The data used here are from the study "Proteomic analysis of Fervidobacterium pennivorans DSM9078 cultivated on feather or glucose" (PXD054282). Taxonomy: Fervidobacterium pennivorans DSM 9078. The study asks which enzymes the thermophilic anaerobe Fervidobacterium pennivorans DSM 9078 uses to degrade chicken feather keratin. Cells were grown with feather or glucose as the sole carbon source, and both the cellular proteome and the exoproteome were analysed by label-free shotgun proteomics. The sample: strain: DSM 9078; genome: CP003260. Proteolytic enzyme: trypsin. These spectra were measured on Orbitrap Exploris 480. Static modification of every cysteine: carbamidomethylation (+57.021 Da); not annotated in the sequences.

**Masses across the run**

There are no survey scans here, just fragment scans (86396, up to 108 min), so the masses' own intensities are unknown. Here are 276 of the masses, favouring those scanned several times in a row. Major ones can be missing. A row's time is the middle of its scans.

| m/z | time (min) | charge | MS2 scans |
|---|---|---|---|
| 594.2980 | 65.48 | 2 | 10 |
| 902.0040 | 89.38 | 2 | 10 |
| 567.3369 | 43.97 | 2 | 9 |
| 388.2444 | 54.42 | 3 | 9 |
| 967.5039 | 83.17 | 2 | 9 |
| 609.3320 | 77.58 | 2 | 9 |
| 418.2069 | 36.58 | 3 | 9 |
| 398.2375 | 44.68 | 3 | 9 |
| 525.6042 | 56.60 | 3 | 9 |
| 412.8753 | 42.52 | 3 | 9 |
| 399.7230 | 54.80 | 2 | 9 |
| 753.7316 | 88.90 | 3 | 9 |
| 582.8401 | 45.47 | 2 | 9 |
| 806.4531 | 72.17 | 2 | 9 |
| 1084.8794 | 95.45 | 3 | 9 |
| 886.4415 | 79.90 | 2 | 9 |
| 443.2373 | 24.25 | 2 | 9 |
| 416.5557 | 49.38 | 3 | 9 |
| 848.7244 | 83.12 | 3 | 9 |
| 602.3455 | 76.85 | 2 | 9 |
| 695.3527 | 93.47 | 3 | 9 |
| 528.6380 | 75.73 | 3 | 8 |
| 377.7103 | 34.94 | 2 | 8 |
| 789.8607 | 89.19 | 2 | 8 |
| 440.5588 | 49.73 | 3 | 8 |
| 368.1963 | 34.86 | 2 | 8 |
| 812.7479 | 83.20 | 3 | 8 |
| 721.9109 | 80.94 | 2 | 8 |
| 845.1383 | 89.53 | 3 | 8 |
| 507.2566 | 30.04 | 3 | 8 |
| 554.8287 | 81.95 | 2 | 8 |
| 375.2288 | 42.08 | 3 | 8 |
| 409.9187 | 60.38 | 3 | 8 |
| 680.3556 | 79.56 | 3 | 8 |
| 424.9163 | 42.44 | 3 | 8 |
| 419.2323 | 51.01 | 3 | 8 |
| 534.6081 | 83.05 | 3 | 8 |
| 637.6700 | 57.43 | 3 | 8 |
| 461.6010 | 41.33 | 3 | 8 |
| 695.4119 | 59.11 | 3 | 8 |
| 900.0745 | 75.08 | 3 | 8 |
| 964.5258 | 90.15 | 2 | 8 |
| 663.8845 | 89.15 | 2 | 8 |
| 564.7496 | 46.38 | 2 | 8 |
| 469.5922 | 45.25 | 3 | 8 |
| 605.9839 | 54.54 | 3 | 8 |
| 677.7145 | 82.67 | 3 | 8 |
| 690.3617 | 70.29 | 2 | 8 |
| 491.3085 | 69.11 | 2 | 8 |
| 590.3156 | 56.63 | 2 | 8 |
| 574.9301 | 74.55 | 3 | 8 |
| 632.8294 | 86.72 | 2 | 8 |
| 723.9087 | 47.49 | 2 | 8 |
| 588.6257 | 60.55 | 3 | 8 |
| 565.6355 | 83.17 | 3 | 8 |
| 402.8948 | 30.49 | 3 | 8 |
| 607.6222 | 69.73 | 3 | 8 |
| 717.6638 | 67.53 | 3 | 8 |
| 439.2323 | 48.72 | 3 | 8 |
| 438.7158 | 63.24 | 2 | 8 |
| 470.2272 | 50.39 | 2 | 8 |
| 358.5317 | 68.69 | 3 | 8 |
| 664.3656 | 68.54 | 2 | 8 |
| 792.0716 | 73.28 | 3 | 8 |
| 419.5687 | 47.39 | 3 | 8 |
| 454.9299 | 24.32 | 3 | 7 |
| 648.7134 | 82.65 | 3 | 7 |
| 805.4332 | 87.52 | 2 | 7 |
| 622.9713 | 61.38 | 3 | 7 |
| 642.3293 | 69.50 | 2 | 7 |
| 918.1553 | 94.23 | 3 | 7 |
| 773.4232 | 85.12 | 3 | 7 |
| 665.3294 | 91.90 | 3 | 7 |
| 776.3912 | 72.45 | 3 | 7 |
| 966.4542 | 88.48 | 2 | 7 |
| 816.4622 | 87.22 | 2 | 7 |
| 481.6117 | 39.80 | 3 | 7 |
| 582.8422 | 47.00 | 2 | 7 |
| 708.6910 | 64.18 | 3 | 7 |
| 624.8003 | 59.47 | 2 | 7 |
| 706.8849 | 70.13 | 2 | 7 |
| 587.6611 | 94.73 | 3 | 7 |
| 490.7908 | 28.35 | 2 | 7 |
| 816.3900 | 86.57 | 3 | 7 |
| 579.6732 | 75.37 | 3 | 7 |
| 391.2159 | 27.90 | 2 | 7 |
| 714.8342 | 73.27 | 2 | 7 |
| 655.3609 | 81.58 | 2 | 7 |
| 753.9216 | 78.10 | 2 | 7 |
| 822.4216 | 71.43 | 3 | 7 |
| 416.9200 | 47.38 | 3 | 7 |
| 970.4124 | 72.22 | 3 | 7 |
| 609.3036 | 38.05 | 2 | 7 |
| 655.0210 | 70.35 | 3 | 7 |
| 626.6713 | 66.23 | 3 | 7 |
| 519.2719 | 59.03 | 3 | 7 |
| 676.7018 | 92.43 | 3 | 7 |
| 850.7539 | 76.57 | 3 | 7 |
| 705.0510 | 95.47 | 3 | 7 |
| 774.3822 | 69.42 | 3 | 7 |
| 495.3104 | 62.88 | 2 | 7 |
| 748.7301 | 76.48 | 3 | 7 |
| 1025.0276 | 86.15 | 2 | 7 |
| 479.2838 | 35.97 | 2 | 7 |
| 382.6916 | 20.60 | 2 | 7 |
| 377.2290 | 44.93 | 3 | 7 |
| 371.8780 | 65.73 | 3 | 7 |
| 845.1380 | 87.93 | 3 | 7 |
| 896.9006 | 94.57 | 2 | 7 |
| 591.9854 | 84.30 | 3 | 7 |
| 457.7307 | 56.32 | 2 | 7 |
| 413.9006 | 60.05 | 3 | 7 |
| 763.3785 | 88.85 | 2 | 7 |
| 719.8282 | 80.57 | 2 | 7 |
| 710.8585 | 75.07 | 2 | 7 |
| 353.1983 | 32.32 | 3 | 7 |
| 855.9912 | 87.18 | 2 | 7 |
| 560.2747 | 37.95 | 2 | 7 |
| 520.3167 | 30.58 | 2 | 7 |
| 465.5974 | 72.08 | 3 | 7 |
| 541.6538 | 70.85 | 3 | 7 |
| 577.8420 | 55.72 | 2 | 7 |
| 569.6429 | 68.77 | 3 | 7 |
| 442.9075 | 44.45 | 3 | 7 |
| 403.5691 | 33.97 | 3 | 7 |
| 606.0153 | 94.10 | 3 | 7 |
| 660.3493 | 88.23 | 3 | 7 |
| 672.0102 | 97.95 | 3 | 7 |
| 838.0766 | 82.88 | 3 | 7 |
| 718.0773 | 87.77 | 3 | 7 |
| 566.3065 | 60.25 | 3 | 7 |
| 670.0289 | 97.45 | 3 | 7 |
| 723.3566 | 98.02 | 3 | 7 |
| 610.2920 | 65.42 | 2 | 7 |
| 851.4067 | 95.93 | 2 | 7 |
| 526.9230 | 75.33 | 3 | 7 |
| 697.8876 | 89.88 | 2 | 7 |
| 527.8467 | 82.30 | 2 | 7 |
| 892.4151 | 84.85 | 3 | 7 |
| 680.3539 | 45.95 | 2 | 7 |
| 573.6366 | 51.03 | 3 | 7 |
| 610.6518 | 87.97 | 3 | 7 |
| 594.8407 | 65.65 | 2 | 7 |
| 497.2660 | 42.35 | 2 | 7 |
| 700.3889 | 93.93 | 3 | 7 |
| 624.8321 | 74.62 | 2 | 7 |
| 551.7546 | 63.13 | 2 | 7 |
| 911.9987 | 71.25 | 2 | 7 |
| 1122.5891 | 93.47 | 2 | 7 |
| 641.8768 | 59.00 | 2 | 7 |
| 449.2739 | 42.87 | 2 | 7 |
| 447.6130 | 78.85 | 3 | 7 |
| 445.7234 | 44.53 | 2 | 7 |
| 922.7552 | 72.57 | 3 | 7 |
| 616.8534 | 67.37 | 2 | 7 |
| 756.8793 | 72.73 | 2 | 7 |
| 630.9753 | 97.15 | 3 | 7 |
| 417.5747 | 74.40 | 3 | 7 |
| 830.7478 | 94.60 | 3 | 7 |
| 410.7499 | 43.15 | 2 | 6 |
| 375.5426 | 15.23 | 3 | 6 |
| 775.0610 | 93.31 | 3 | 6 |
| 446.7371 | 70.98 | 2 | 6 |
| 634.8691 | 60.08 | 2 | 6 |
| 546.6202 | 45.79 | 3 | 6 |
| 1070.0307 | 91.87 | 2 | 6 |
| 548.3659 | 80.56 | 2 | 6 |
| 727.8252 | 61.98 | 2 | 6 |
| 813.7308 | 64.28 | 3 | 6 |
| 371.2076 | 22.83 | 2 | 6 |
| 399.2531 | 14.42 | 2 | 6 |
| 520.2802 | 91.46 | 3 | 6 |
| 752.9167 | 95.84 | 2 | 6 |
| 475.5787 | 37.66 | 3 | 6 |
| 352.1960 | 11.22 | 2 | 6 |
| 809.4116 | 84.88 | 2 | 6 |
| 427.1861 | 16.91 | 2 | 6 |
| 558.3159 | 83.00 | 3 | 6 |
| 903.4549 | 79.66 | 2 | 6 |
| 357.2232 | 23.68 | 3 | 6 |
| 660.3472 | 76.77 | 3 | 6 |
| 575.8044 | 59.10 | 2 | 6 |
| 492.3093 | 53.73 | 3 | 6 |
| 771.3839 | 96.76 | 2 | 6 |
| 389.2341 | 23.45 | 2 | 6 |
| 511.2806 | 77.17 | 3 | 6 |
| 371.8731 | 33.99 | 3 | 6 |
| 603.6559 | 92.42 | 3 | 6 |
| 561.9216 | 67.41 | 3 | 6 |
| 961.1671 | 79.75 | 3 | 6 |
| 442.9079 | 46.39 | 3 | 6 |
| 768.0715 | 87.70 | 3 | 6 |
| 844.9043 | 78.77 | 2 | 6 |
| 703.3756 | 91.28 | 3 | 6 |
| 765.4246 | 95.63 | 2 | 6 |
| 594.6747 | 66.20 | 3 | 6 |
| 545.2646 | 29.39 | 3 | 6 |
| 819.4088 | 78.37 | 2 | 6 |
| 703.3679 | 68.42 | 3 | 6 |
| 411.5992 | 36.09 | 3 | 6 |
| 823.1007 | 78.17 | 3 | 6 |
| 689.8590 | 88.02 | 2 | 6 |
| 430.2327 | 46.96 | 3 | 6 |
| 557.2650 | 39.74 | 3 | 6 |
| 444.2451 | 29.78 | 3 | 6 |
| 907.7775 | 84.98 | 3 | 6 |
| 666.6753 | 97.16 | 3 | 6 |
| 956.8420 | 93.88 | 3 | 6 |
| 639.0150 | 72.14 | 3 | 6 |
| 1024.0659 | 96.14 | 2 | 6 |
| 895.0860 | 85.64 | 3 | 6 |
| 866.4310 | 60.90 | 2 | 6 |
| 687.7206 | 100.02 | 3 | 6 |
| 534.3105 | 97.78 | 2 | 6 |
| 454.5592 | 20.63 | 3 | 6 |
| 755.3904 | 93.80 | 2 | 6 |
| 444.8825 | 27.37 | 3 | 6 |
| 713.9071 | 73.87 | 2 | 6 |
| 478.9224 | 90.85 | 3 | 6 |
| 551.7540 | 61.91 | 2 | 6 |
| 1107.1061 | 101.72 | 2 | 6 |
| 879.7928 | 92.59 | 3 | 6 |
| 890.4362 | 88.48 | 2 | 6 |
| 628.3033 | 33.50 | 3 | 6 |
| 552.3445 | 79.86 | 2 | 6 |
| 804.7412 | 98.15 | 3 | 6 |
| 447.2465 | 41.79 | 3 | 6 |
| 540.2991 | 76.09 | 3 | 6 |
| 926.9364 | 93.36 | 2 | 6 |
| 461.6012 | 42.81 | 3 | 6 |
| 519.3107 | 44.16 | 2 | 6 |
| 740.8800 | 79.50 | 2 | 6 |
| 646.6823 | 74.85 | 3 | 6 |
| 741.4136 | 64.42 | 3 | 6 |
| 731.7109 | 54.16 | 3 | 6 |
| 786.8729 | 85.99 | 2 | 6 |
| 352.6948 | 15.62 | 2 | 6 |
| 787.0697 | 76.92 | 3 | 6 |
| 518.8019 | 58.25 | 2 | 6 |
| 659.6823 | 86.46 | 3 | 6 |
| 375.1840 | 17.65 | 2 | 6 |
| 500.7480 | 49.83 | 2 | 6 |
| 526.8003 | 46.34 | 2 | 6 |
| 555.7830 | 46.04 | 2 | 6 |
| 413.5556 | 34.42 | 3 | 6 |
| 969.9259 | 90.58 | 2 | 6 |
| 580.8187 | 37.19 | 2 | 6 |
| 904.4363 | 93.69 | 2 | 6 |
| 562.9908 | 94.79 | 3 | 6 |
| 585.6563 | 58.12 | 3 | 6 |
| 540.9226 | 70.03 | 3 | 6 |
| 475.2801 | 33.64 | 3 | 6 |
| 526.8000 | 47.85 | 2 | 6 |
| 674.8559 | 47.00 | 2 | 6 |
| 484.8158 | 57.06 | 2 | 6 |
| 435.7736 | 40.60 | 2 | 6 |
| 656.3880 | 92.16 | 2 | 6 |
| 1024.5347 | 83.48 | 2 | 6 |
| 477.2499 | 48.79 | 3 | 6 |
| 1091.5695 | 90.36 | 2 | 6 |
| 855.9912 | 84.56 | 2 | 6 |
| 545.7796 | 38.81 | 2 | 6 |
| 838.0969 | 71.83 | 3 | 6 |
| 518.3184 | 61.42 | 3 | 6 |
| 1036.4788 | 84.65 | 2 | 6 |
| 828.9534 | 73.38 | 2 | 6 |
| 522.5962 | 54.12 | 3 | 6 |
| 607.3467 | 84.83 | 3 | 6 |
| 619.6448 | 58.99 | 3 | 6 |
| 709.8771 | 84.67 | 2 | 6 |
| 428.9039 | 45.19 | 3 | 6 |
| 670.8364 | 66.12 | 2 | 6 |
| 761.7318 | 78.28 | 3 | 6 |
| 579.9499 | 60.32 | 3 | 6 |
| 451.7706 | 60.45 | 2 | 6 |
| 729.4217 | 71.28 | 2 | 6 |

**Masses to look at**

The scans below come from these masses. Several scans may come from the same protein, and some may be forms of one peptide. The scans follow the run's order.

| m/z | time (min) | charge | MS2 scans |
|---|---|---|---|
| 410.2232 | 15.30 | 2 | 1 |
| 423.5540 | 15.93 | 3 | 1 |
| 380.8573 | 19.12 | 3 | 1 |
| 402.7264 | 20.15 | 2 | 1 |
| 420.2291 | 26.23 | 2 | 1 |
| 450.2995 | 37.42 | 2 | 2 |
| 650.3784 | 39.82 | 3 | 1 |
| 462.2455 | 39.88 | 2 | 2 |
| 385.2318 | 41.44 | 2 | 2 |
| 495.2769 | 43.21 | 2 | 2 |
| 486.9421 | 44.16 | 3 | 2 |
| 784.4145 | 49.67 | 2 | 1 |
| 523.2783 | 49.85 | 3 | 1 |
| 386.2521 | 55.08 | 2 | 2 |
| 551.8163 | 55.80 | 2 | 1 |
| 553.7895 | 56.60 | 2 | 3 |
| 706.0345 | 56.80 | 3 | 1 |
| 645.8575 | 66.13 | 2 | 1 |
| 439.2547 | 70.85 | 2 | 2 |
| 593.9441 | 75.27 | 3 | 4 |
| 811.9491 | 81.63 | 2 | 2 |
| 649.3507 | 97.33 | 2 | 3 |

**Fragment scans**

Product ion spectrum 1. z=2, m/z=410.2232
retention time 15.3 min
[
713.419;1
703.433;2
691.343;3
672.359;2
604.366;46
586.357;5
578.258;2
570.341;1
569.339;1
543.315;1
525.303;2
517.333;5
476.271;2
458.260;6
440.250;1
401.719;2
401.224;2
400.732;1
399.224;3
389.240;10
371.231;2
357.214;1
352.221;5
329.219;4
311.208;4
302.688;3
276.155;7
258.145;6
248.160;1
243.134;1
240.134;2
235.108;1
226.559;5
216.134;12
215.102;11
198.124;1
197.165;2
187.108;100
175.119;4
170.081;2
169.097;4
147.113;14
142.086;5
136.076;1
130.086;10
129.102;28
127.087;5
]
Proposed peptide: KLGDCVK (prob. 55%) / another sequence or form (prob. 45%)
Source protein: Pyrimidine-nucleoside phosphorylase (Ferpe_0082, H9U9Q1), if the peptide is right
Assignments: y1-H2O 129.102, y1 147.113, y1-NH3 130.086, y6 691.343, precursor-H2O 2+ 401.224, y5 578.258
Probably mixed in: DVSKLEK (2+), giving b2 215.102, y2 276.155, y3 389.240, y4 517.333, b5 543.315, y5 604.366, b6 672.359, y6 703.433

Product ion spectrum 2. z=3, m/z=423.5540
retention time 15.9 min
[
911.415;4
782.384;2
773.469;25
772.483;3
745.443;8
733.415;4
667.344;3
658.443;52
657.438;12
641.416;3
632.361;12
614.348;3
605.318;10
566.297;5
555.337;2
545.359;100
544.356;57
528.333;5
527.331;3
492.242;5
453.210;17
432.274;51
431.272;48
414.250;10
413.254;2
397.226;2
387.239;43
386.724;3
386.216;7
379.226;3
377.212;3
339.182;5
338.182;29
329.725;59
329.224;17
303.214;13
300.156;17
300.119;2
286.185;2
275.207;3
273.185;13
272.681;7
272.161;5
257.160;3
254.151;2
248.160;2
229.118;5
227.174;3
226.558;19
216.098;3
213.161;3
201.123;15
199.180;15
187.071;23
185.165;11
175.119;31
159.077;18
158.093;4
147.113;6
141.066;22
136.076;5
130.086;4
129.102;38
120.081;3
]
Proposed peptide: KTKEDTIDYR (prob. 90%)
Source protein: Pyrimidine-nucleoside phosphorylase (Ferpe_0082, H9U9Q1)
Assignments: y1 175.119, y2 338.182, y3 453.210, y4 566.297, Y immonium 136.076, y1-NH3 158.093, y7 911.415, y5 667.344, y6 782.384

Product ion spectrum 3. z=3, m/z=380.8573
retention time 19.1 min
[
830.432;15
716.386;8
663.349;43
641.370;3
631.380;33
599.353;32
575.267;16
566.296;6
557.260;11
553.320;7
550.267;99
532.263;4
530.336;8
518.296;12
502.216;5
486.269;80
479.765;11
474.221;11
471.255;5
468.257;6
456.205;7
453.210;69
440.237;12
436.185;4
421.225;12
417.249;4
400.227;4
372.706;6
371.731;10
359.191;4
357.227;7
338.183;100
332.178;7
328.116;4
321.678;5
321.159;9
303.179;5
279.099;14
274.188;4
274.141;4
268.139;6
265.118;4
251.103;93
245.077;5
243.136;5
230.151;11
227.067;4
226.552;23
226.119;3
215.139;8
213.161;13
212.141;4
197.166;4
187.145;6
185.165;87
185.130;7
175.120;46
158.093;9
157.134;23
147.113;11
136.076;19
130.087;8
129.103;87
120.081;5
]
Compared with scan 2, the neutral mass is about 128.09 Da lighter. Shared peaks include scan 2's y1, y2, y3 and y4.
Proposed peptide: TKEDTIDYR (prob. 95%)
Source protein: Pyrimidine-nucleoside phosphorylase (Ferpe_0082, H9U9Q1)
Assignments: y2 338.183, y3 453.210, y1 175.120, Y immonium 136.076, b5 575.267, b5-H2O 557.260, b2 230.151, b4 474.221, y1-NH3 158.093, y2-NH3 321.159, y7 2+ 456.205, y4 566.296, b2-H2O 212.141, b3 359.191, y3-NH3 436.185
Probably mixed in: AIKNYLHQR (3+), giving b2 185.130, y2 303.179, y3 440.237, y4 553.320, y5 716.386, y6 830.432

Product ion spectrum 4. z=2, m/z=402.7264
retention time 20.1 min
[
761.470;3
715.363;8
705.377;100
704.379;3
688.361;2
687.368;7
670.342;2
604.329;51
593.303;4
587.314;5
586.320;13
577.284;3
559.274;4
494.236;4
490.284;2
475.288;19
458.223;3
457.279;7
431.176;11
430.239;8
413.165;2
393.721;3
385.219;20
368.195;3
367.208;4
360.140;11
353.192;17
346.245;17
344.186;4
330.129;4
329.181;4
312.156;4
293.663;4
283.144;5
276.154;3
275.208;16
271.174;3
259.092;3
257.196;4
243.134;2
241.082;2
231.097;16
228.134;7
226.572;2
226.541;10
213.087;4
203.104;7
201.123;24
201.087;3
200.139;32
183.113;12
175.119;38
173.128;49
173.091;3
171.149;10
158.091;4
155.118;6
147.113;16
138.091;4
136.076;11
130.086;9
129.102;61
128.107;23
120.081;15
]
Proposed peptide: ETLDKAK (prob. 35%) / another sequence or form (prob. 65%)
Source protein: Uncharacterized protein (Ferpe_1333, H9UD17), if the peptide is right
Assignments: y1-H2O 129.102, y2-H2O 200.139, y2-NH3 201.123, y3 346.245, y1 147.113, b2 231.097, y1-NH3 130.086, a2 203.104, b3 344.186, b2-H2O 213.087, precursor-H2O 2+ 393.721

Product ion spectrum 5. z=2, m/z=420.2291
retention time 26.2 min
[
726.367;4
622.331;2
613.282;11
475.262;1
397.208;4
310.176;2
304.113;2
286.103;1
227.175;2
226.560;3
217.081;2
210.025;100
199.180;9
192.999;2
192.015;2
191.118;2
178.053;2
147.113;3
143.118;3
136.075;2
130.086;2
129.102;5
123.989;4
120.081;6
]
Proposed peptide: LLSESYK (prob. 99%)
Source protein: Pyrimidine-nucleoside phosphorylase (Ferpe_0082, H9U9Q1)
Assignments: y5 613.282, a2 199.180, y1-H2O 129.102, y6 726.367, y3 397.208, y1 147.113, y2 310.176, Y immonium 136.075, y1-NH3 130.086, int. SES 304.113, b2 227.175, int. SES-H2O 286.103

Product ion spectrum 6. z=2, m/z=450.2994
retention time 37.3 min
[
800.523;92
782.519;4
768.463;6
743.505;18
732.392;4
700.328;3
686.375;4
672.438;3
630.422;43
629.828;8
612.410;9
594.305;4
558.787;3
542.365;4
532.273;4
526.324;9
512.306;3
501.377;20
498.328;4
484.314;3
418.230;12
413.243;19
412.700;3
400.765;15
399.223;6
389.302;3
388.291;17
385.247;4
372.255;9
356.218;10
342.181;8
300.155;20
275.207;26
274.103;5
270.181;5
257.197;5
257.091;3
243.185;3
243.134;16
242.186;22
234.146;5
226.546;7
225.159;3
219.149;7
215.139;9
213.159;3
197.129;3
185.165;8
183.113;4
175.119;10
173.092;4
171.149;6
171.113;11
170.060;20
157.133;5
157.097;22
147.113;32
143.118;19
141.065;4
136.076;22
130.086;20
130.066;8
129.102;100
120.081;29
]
Proposed peptide: VGIEILKK (prob. 99%)
Source protein: Pyrimidine-nucleoside phosphorylase (Ferpe_0082, H9U9Q1)
Assignments: a2 129.102, y7 800.523, y5 630.422, y1 147.113, y2 275.207, a3 242.186, b2 157.097, int. GIE 300.155, y4 501.377, y1-NH3 130.086, int. GI-CO 143.118, y6 743.505, y3 388.291, int. IE 243.134, y7 2+ 400.765, int. GI 171.113, int. IEI 356.218, int. IE-CO 215.139, y5-H2O 612.410, y6 2+ 372.255, b4 399.223, b3 270.181, y2-H2O 257.197, y7-H2O 782.519, b5 512.306, a5 484.314

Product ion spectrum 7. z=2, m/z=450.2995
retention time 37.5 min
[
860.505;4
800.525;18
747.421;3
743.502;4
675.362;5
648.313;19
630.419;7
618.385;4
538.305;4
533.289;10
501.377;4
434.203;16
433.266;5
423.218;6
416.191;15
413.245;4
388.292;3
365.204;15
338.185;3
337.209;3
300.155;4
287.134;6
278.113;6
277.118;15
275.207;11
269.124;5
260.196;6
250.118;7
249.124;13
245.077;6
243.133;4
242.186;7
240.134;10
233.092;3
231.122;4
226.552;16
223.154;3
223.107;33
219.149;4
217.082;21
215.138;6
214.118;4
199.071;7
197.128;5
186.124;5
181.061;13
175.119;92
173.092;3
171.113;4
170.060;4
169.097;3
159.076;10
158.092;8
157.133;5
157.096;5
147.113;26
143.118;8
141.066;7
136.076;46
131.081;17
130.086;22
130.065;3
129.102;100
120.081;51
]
The same precursor as scan 6 and at about the same time. Recurring here: that scan's b2, y1, y2, y3, y4, y5, y6 and y7.
Proposed peptide: VGIEILKK (prob. 99%)
Source protein: Pyrimidine-nucleoside phosphorylase (Ferpe_0082, H9U9Q1)
Assignments: a2 129.102, y1 147.113, y1-NH3 130.086, y7 800.525, y2 275.207, y5 630.419, a3 242.186, b2 157.096, y6 743.502, int. GIE 300.155, y4 501.377, y3 388.292

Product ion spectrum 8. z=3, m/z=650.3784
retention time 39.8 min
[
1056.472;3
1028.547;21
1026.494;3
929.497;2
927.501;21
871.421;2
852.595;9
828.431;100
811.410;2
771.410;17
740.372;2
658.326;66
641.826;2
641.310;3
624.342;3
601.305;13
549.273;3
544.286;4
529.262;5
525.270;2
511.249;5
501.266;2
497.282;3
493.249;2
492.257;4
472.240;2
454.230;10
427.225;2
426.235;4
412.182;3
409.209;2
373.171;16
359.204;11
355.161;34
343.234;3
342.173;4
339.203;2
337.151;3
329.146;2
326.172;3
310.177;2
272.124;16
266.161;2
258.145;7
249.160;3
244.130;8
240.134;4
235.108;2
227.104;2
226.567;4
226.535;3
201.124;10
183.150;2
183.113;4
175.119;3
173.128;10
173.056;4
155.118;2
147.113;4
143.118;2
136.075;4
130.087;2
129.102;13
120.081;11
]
Proposed peptide: FSDQKPEHKPIILGIVK (prob. 60%) / another sequence or form (prob. 40%)
Source protein: Pyrimidine-nucleoside phosphorylase (Ferpe_0082, H9U9Q1), if the peptide is right
Assignments: y1-H2O 129.102, F immonium 120.081, y8 852.595, y1 147.113, b9 2+ 549.273, y1-NH3 130.087, b2 235.108
Probably mixed in: DGVTVGIGGGQPSR (2+), giving b2 173.056, y1 175.119, b3 272.124, y3 359.204, b4 373.171, b5 472.240, b6 529.262, y5 544.286, y6 601.305, y7 658.326, y8 771.410, y9 828.431, y10 927.501, y11 1028.547

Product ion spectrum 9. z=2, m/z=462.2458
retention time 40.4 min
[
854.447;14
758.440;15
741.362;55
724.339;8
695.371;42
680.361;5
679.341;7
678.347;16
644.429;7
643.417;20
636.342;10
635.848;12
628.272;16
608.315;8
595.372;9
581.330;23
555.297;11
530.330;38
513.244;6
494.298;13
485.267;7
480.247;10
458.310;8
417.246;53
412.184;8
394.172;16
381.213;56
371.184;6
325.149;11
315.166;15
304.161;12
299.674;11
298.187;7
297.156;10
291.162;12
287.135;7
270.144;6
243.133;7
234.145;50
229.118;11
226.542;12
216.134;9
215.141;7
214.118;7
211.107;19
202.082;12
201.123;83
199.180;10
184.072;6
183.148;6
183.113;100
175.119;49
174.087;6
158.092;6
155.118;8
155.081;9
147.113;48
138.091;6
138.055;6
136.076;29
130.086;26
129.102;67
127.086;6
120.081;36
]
Proposed peptide: EVNSIFSK (prob. 99%)
Source protein: Uncharacterized protein (Ferpe_1333, H9UD17)
Assignments: a2 201.123, y1-H2O 129.102, y3 381.213, y2 234.145, y1 147.113, y6 695.371, F immonium 120.081, y1-NH3 130.086, y5 581.330, b2-H2O 211.107, y6-NH3 678.347, a3 315.166, y4 494.298, b3-H2O 325.149, b2 229.118, y2-H2O 216.134, b4-H2O 412.184
Probably mixed in: IGRNNADLILER (3+), giving y1 175.119, y2 304.161, y3 417.246, y4 530.330, b5 555.297, y5 643.417, b7 741.362, y6 758.440, b8 854.447

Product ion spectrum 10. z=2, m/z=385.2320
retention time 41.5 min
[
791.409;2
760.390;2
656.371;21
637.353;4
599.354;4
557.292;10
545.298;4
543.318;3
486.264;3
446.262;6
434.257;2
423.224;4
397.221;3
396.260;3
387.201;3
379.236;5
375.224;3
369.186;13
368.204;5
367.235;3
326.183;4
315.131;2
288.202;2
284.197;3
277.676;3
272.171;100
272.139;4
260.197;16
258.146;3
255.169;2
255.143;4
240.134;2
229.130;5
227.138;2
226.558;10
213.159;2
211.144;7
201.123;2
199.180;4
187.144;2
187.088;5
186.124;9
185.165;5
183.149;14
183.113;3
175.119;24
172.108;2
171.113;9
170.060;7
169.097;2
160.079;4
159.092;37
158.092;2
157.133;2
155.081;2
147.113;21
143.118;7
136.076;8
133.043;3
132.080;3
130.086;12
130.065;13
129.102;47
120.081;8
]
Proposed peptide: LGLVDPR (prob. 99%)
Source protein: Uncharacterized protein (Ferpe_1333, H9UD17)
Assignments: y2 272.171, y1 175.119, y6 656.371, y3-H2O 369.186, b2 171.113, a2 143.118, y2-NH3 255.143, y5 599.354, y4 486.264, b3 284.197, y3 387.201, y1-NH3 158.092

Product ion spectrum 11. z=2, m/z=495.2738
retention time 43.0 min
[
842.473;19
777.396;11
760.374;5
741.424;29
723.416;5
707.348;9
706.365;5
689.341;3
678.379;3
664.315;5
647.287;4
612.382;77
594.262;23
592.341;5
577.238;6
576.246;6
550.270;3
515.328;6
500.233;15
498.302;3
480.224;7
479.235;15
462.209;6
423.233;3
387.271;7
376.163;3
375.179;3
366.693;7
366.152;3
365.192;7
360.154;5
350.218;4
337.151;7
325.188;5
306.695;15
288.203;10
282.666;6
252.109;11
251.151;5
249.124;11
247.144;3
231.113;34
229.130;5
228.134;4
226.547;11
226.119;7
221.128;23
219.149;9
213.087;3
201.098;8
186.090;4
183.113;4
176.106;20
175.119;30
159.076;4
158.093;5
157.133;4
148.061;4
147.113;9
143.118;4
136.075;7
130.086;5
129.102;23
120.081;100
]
Proposed peptide: FTEPQVIR (prob. 99%)
Source protein: Uncharacterized protein (Ferpe_1333, H9UD17)
Assignments: F immonium 120.081, y5 612.382, b2-H2O 231.113, y1 175.119, y6 741.424, a2 221.128, y7 842.473, y5 2+ 306.695, b2 249.124, y2 288.203, int. PQ 226.119, y3 387.271, y4 515.328, b3-H2O 360.154, y6-H2O 723.416, int. PQV 325.188, y1-NH3 158.093, int. QV 228.134, y4-NH3 498.302

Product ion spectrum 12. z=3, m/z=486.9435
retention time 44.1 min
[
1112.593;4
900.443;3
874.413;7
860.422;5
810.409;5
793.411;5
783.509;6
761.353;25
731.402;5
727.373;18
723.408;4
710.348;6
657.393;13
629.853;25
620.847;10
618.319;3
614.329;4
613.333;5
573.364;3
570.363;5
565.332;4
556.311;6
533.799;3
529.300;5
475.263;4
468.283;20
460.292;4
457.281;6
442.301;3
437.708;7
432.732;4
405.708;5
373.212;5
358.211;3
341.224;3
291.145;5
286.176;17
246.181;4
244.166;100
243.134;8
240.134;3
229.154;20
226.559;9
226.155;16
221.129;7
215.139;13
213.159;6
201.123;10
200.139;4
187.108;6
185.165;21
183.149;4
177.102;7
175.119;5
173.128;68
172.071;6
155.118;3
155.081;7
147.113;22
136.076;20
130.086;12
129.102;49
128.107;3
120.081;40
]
Proposed peptide: SIEEEKLRDLVK (prob. 90%)
Source protein: Uncharacterized protein (Ferpe_1333, H9UD17)
Assignments: a2 173.128, y1-H2O 129.102, y10 2+ 629.853, y1 147.113, y2-NH3 229.154, y1-NH3 130.086, b2 201.123, y10-H2O 2+ 620.847, y9 2+ 565.332, y2 246.181

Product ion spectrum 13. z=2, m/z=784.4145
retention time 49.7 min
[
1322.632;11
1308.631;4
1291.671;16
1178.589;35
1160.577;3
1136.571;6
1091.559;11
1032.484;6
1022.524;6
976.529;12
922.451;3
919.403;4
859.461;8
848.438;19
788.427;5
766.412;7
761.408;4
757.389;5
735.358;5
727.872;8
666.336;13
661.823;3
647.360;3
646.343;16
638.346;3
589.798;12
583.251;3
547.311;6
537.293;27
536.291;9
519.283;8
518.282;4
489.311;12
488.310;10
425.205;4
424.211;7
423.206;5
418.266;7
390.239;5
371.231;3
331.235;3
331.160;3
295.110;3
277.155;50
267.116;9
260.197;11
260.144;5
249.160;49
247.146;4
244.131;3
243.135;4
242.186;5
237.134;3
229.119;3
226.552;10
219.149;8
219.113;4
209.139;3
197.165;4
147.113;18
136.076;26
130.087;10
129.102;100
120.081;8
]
Proposed peptide: LYISDKSDVESALK (prob. 99%)
Source protein: Pyrimidine-nucleoside phosphorylase (Ferpe_0082, H9U9Q1)
Assignments: y1-H2O 129.102, b2 277.155, a2 249.160, y11 1178.589, Y immonium 136.076, y8 848.438, y1 147.113, y12 2+ 646.343, y12 1291.671, y9 976.529, y11 2+ 589.798, y2 260.197, y10 1091.559, y1-NH3 130.087, y13 2+ 727.872, y4 418.266, y5 547.311, y2-H2O 242.186, b3 390.239, y7 761.408, b12 1308.631, b8 922.451, y11-H2O 1160.577, y3 331.235, int. VE 229.119, int. SDK 331.160, int. DK 244.131

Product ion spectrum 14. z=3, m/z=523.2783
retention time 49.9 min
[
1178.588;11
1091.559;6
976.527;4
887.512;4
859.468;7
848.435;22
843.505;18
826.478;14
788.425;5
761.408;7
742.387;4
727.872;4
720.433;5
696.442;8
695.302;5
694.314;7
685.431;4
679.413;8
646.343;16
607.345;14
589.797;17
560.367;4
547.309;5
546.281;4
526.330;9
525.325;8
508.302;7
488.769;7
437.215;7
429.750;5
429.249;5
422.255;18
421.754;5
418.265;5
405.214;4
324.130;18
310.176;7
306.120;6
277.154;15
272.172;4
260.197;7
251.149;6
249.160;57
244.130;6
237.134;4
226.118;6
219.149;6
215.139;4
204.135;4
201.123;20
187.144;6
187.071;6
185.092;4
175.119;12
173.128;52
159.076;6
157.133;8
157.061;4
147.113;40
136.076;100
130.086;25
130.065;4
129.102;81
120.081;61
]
The same neutral mass as scan 13, in a different charge state and at about the same time. Recurring here: scan 13's y7, y8, y9, y10, y11, y11 2+, y12 2+ and y13 2+.
Proposed peptide: LYISDKSDVESALK (prob. 99%)
Source protein: Pyrimidine-nucleoside phosphorylase (Ferpe_0082, H9U9Q1)
Assignments: Y immonium 136.076, y1-H2O 129.102, a2 249.160, y1 147.113, y1-NH3 130.086, y8 848.435, y4-NH3 2+ 201.123, y11 2+ 589.797, y12 2+ 646.343, b2 277.154, y11 1178.588, y7 761.408, y2 260.197, y9 2+ 488.769, int. DK 244.130, y10 1091.559, int. SA 159.076, y5 547.309, y4 418.265, y9 976.527, y13 2+ 727.872, y10 2+ 546.281

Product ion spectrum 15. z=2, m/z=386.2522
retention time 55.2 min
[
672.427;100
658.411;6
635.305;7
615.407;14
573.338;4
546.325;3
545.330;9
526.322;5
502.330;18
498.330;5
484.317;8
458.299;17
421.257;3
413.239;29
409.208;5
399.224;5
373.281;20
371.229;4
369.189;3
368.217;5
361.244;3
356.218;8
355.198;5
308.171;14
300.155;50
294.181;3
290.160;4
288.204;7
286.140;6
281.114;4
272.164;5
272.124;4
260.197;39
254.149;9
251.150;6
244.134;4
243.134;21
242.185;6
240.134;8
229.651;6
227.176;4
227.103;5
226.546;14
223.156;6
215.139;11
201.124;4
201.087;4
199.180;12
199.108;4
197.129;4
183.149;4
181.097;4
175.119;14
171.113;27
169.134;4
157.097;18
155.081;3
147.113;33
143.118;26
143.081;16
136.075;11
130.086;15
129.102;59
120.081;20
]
Against scan 6, the neutral mass is about 128.09 Da lighter. Recurring here: scan 6's b2, b4 and y1. Moved by the same mass: that scan's y3 to 260.197 (y2 here), y4 to 373.281 (y3 here), y6 to 615.407 (y5 here), y7 to 672.427 (y6 here).
Proposed peptide: VGIEILK (prob. 99%)
Source protein: Pyrimidine-nucleoside phosphorylase (Ferpe_0082, H9U9Q1)
Assignments: y6 672.427, a2 129.102, int. GIE 300.155, y2 260.197, y1 147.113, int. GIEI 413.239, int. GI 171.113, int. GI-CO 143.118, int. IE 243.134, y3 373.281, b2 157.097, y1-NH3 130.086, y5 615.407, int. IL-CO 199.180, int. IE-CO 215.139, int. IEI 356.218, y4-H2O 484.317, a3 242.185, b4 399.224, int. IL 227.176, a4 371.229

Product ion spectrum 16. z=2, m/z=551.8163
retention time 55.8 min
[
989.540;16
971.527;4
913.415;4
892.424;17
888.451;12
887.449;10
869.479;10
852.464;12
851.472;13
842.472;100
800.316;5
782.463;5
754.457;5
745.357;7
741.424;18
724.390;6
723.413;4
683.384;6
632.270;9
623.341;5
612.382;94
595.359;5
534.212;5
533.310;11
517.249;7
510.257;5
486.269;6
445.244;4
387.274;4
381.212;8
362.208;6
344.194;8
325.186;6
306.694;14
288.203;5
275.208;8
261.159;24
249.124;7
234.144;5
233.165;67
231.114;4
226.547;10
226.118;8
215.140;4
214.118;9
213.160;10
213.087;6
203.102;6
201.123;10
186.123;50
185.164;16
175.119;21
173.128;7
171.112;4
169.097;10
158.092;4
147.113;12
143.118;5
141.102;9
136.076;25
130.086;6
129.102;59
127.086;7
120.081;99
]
Against scan 11, the neutral mass is about 113.08 Da heavier. The peaks in common include scan 11's y1, y2, y3, y5, y5 2+, y6 and y7. Moved by the same mass: that scan's b2 to 362.208 (b3 here).
Proposed peptide: LFTEPQVIR (prob. 99%)
Source protein: Uncharacterized protein (Ferpe_1333, H9UD17)
Assignments: y7 842.472, F immonium 120.081, y5 612.382, a2 233.165, b2 261.159, y1 175.119, y6 741.424, y8 989.540, int. VI-CO 185.164, y5 2+ 306.694, int. VI 213.160, b3-H2O 344.194, int. PQ 226.118, int. FT 249.124, int. PQV 325.186, y8-H2O 2+ 486.269, b3 362.208, y5-NH3 595.359, y2 288.203, int. FT-H2O 231.114, y1-NH3 158.092, y8-H2O 971.527, y6-H2O 723.413, y3 387.274

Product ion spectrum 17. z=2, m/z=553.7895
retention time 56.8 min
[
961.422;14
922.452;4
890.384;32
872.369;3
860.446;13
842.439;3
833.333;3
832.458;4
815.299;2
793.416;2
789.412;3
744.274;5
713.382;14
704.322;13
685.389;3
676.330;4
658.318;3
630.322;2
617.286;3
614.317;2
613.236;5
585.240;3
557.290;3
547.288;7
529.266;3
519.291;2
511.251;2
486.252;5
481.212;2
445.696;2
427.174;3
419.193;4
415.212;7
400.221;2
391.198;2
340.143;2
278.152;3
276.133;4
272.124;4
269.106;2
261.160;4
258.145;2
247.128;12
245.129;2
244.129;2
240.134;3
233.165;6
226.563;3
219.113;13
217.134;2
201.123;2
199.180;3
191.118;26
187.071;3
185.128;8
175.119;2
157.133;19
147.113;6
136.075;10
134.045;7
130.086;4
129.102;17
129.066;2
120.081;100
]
Proposed peptide: not identified

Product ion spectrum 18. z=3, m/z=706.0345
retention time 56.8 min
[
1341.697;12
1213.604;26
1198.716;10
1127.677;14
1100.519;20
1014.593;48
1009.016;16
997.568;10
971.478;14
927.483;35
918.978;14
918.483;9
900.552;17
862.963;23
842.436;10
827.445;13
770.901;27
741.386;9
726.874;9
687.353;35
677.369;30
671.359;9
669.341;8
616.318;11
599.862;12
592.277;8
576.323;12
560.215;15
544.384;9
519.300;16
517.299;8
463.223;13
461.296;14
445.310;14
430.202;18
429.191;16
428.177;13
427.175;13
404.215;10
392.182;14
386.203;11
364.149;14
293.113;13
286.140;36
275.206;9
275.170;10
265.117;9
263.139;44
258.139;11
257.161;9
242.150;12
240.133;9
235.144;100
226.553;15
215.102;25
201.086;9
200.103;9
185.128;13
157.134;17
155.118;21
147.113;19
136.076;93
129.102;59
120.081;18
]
Proposed peptide: VYEAIAQKLEETSHIEQK (prob. 99%)
Source protein: Uncharacterized protein (Ferpe_1333, H9UD17)
Assignments: a2 235.144, Y immonium 136.076, y1-H2O 129.102, b2 263.139, y16 2+ 927.483, y13 2+ 770.901, y10 1213.604, y15 2+ 862.963, y9 1100.519, y1 147.113, int. AI-CO 157.134, y17 2+ 1009.016, y8 971.478, int. YEA 364.149, b3 392.182, y16-NH3 2+ 918.978, b4 463.223, y14 2+ 827.445, int. AI 185.128, int. YE 293.113, y11 1341.697, y3-H2O 386.203, y2 275.170, y3 404.215, y7 842.436, y6 741.386, y2-H2O 257.161, y16-H2O 2+ 918.483, y12-NH3 2+ 726.874, int. EA 201.086, int. AQ 200.103, int. YE-CO 265.117, y11 2+ 671.359, y4 517.299

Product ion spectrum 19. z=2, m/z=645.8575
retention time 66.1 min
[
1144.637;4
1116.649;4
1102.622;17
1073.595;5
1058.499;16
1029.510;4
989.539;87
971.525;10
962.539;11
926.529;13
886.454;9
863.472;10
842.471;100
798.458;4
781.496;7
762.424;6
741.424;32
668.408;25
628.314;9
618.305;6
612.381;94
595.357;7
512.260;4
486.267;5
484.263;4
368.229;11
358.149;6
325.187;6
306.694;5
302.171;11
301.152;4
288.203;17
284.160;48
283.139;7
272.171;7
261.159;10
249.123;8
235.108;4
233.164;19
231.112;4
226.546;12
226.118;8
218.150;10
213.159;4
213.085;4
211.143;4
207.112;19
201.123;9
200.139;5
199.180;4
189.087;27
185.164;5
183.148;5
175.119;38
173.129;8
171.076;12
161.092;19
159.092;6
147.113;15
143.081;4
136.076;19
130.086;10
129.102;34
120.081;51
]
Relative to scan 16, this peptide measures about 188.08 Da heavier. The peaks in common include scan 16's y1, y2, y5, y5 2+, y6, y7 and y8.
Proposed peptide: TSLFTEPQVIR (prob. 99%)
Source protein: Uncharacterized protein (Ferpe_1333, H9UD17)
Assignments: y7 842.471, y5 612.381, y8 989.539, F immonium 120.081, b3-H2O 284.160, y1 175.119, y6 741.424, b2 189.087, a2 161.092, int. LF-CO 233.164, y9 1102.622, y2 288.203, b2-H2O 171.076, b3 302.171, int. LF 261.159, y8-H2O 971.525, int. SL 201.123, int. SL-CO 173.129, int. FT 249.123, int. PQ 226.118, y5-NH3 595.357, int. PQV 325.187, y5 2+ 306.694, int. VI-CO 185.164, y8-H2O 2+ 486.267, int. FT-H2O 231.112, int. VI 213.159

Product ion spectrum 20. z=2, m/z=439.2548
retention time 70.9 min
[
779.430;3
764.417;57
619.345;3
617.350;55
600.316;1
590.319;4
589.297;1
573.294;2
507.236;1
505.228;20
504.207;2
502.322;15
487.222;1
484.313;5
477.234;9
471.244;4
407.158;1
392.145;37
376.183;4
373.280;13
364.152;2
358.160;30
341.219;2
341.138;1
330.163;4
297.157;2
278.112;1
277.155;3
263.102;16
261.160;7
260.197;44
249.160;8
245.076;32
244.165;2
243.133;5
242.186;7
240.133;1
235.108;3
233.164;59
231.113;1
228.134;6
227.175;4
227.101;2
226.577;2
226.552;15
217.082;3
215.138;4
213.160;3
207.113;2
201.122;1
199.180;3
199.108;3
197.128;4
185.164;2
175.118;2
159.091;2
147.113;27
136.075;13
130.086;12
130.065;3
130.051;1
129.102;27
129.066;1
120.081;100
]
Proposed peptide: LFDEILK (prob. 40%) / IFDEIIK (prob. 40%) / LFDELLK (prob. 15%)
Source protein: Uncharacterized protein (Ferpe_1333, H9UD17)
Assignments for the leading candidate: F immonium 120.081, a2 233.164, y6 764.417, y5 617.350, y2 260.197, int. FDE 392.145, int. DE 245.076, int. DEI 358.160, y1-H2O 129.102, y1 147.113, b4 505.228, int. FD 263.102, y4 502.322, y3 373.280, y1-NH3 130.086, a4 477.234, b2 261.160, y2-H2O 242.186, y4-H2O 484.313, int. EI 243.133, int. IL 227.175, int. EI-CO 215.138, b3 376.183, int. DEIL 471.244, int. DE-CO 217.082, int. IL-CO 199.180, int. FD-CO 235.108, b4-H2O 487.222

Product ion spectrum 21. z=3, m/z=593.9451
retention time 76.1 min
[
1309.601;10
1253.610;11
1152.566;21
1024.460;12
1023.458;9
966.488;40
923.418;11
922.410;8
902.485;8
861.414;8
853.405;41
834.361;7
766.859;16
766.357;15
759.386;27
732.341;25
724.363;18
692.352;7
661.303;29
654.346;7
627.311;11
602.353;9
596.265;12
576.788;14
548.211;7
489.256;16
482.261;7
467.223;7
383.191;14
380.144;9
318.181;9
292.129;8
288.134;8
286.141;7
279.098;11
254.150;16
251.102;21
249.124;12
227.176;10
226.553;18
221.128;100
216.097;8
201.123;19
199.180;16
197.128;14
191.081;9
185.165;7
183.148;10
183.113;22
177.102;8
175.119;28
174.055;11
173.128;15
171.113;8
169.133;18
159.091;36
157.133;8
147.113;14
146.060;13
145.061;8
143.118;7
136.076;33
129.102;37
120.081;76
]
Proposed peptide: TFDYTWIEKEYER (prob. 99%)
Source protein: Uncharacterized protein (Ferpe_1333, H9UD17)
Assignments: a2 221.128, F immonium 120.081, y6 853.405, y7 966.488, W immonium 159.091, Y immonium 136.076, y1 175.119, int. DY-CO 251.102, y8 1152.566, y5 724.363, y11 2+ M+1 766.859, y11 2+ 766.357, y8 2+ 576.788, b2 249.124, y4 596.265, y9 1253.610, int. DY 279.098, y9 2+ 627.311, int. DYT 380.144, int. TW 288.134, y3 467.223

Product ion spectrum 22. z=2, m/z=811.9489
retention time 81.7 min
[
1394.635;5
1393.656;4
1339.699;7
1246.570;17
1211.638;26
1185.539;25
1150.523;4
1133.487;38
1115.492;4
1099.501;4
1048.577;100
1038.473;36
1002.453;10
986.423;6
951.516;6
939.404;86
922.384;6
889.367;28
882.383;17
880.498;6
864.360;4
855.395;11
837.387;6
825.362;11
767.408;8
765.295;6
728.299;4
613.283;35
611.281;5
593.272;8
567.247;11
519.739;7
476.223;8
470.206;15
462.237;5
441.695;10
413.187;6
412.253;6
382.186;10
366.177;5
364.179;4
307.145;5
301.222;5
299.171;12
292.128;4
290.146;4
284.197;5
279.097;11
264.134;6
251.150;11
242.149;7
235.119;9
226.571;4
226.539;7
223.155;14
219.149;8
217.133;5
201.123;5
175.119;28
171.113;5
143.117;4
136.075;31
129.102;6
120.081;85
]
Proposed peptide: LGIQYPALTTNYLR (prob. 99%)
Source protein: Uncharacterized protein (Ferpe_1333, H9UD17)
Assignments: y9 1048.577, Y immonium 136.075, y1 175.119, y10 1211.638, int. GIQ 299.171, y6 767.408, y11 1339.699, y7 880.498, y8 951.516, b4 412.253, int. GIQY 462.237, b2 171.113, b3 284.197, a2 143.117
Probably mixed in: FPHIDSGTYDIFVGGPDHWDR (3+), giving y2 290.146, b3 382.186, y3 476.223, y4 613.283, y6 825.362, b8 855.395, y7 882.383, y8 939.404, y9 1038.473, b10 1133.487, y10 1185.539, b11 1246.570

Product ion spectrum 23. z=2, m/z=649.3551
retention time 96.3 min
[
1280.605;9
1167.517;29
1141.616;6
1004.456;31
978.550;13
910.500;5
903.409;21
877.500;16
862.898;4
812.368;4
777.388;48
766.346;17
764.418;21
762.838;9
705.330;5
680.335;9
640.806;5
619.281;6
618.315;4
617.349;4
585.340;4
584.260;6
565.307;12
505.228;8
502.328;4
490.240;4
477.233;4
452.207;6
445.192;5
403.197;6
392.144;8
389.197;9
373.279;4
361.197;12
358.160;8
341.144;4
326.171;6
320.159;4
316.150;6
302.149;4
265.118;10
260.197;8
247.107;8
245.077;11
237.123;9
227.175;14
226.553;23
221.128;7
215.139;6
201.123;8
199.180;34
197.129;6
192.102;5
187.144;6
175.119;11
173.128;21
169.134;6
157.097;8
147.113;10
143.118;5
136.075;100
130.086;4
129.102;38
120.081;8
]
Proposed peptide: GVYTIFDEIIK (prob. 99%)
Source protein: Uncharacterized protein (Ferpe_1333, H9UD17)
Assignments: Y immonium 136.075, a2 129.102, y6 764.418, y7 877.500, y8 978.550, y1 147.113, int. IFDE 505.228, int. DEI 358.160, int. FDE 392.144, y2 260.197, b2 157.097, F immonium 120.081, y9 1141.616, b4-H2O 403.197, y5 617.349, b3 320.159, int. TIFD 477.233, y3 373.279, y1-NH3 130.086, b3-H2O 302.149, y4 502.328

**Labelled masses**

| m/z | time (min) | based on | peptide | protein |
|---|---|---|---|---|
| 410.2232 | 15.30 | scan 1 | KLGDCVK (uncertain) | Pyrimidine-nucleoside phosphorylase (H9U9Q1), if the peptide is right |
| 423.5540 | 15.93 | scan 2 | KTKEDTIDYR | Pyrimidine-nucleoside phosphorylase (H9U9Q1) |
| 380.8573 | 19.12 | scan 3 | TKEDTIDYR | Pyrimidine-nucleoside phosphorylase (H9U9Q1) |
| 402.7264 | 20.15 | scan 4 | ETLDKAK (only a guess) | Uncharacterized protein (H9UD17), if the peptide is right |
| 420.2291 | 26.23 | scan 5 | LLSESYK | Pyrimidine-nucleoside phosphorylase (H9U9Q1) |
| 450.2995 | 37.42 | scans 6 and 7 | VGIEILKK | Pyrimidine-nucleoside phosphorylase (H9U9Q1) |
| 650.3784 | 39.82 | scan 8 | FSDQKPEHKPIILGIVK (uncertain) | Pyrimidine-nucleoside phosphorylase (H9U9Q1), if the peptide is right |
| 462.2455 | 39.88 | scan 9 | EVNSIFSK | Uncharacterized protein (H9UD17) |
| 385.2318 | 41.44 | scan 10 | LGLVDPR | Uncharacterized protein (H9UD17) |
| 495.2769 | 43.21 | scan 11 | FTEPQVIR | Uncharacterized protein (H9UD17) |
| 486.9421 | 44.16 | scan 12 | SIEEEKLRDLVK | Uncharacterized protein (H9UD17) |
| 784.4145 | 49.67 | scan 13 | LYISDKSDVESALK | Pyrimidine-nucleoside phosphorylase (H9U9Q1) |
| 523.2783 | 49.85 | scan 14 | LYISDKSDVESALK | Pyrimidine-nucleoside phosphorylase (H9U9Q1) |
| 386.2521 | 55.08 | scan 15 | VGIEILK | Pyrimidine-nucleoside phosphorylase (H9U9Q1) |
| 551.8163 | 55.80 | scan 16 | LFTEPQVIR | Uncharacterized protein (H9UD17) |
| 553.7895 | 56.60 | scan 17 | unlabelled | - |
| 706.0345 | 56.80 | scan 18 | VYEAIAQKLEETSHIEQK | Uncharacterized protein (H9UD17) |
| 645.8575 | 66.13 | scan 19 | TSLFTEPQVIR | Uncharacterized protein (H9UD17) |
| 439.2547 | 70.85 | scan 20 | LFDEILK (I or L uncertain) | Uncharacterized protein (H9UD17) |
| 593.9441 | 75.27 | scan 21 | TFDYTWIEKEYER | Uncharacterized protein (H9UD17) |
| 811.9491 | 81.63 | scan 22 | LGIQYPALTTNYLR | Uncharacterized protein (H9UD17) |
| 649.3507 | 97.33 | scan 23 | GVYTIFDEIIK | Uncharacterized protein (H9UD17) |

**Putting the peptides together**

- Scans 2, 3, 5, 6, 7, 13, 14 and 15: 6 peptides of Pyrimidine-nucleoside phosphorylase (Ferpe_0082, H9U9Q1). These scans cover residues 366-383 and 397-417 of its 434 residues. Scans 1 and 8 may belong here too.
- Scans 9, 10, 11, 12, 16, 18, 19, 20, 21, 22 and 23: 11 peptides of Uncharacterized protein (Ferpe_1333, H9UD17). These scans cover residues 47-64, 69-75, 130-142, 148-159, 170-180, 221-231 and 241-262 of its 443 residues. Scan 4 may belong here too.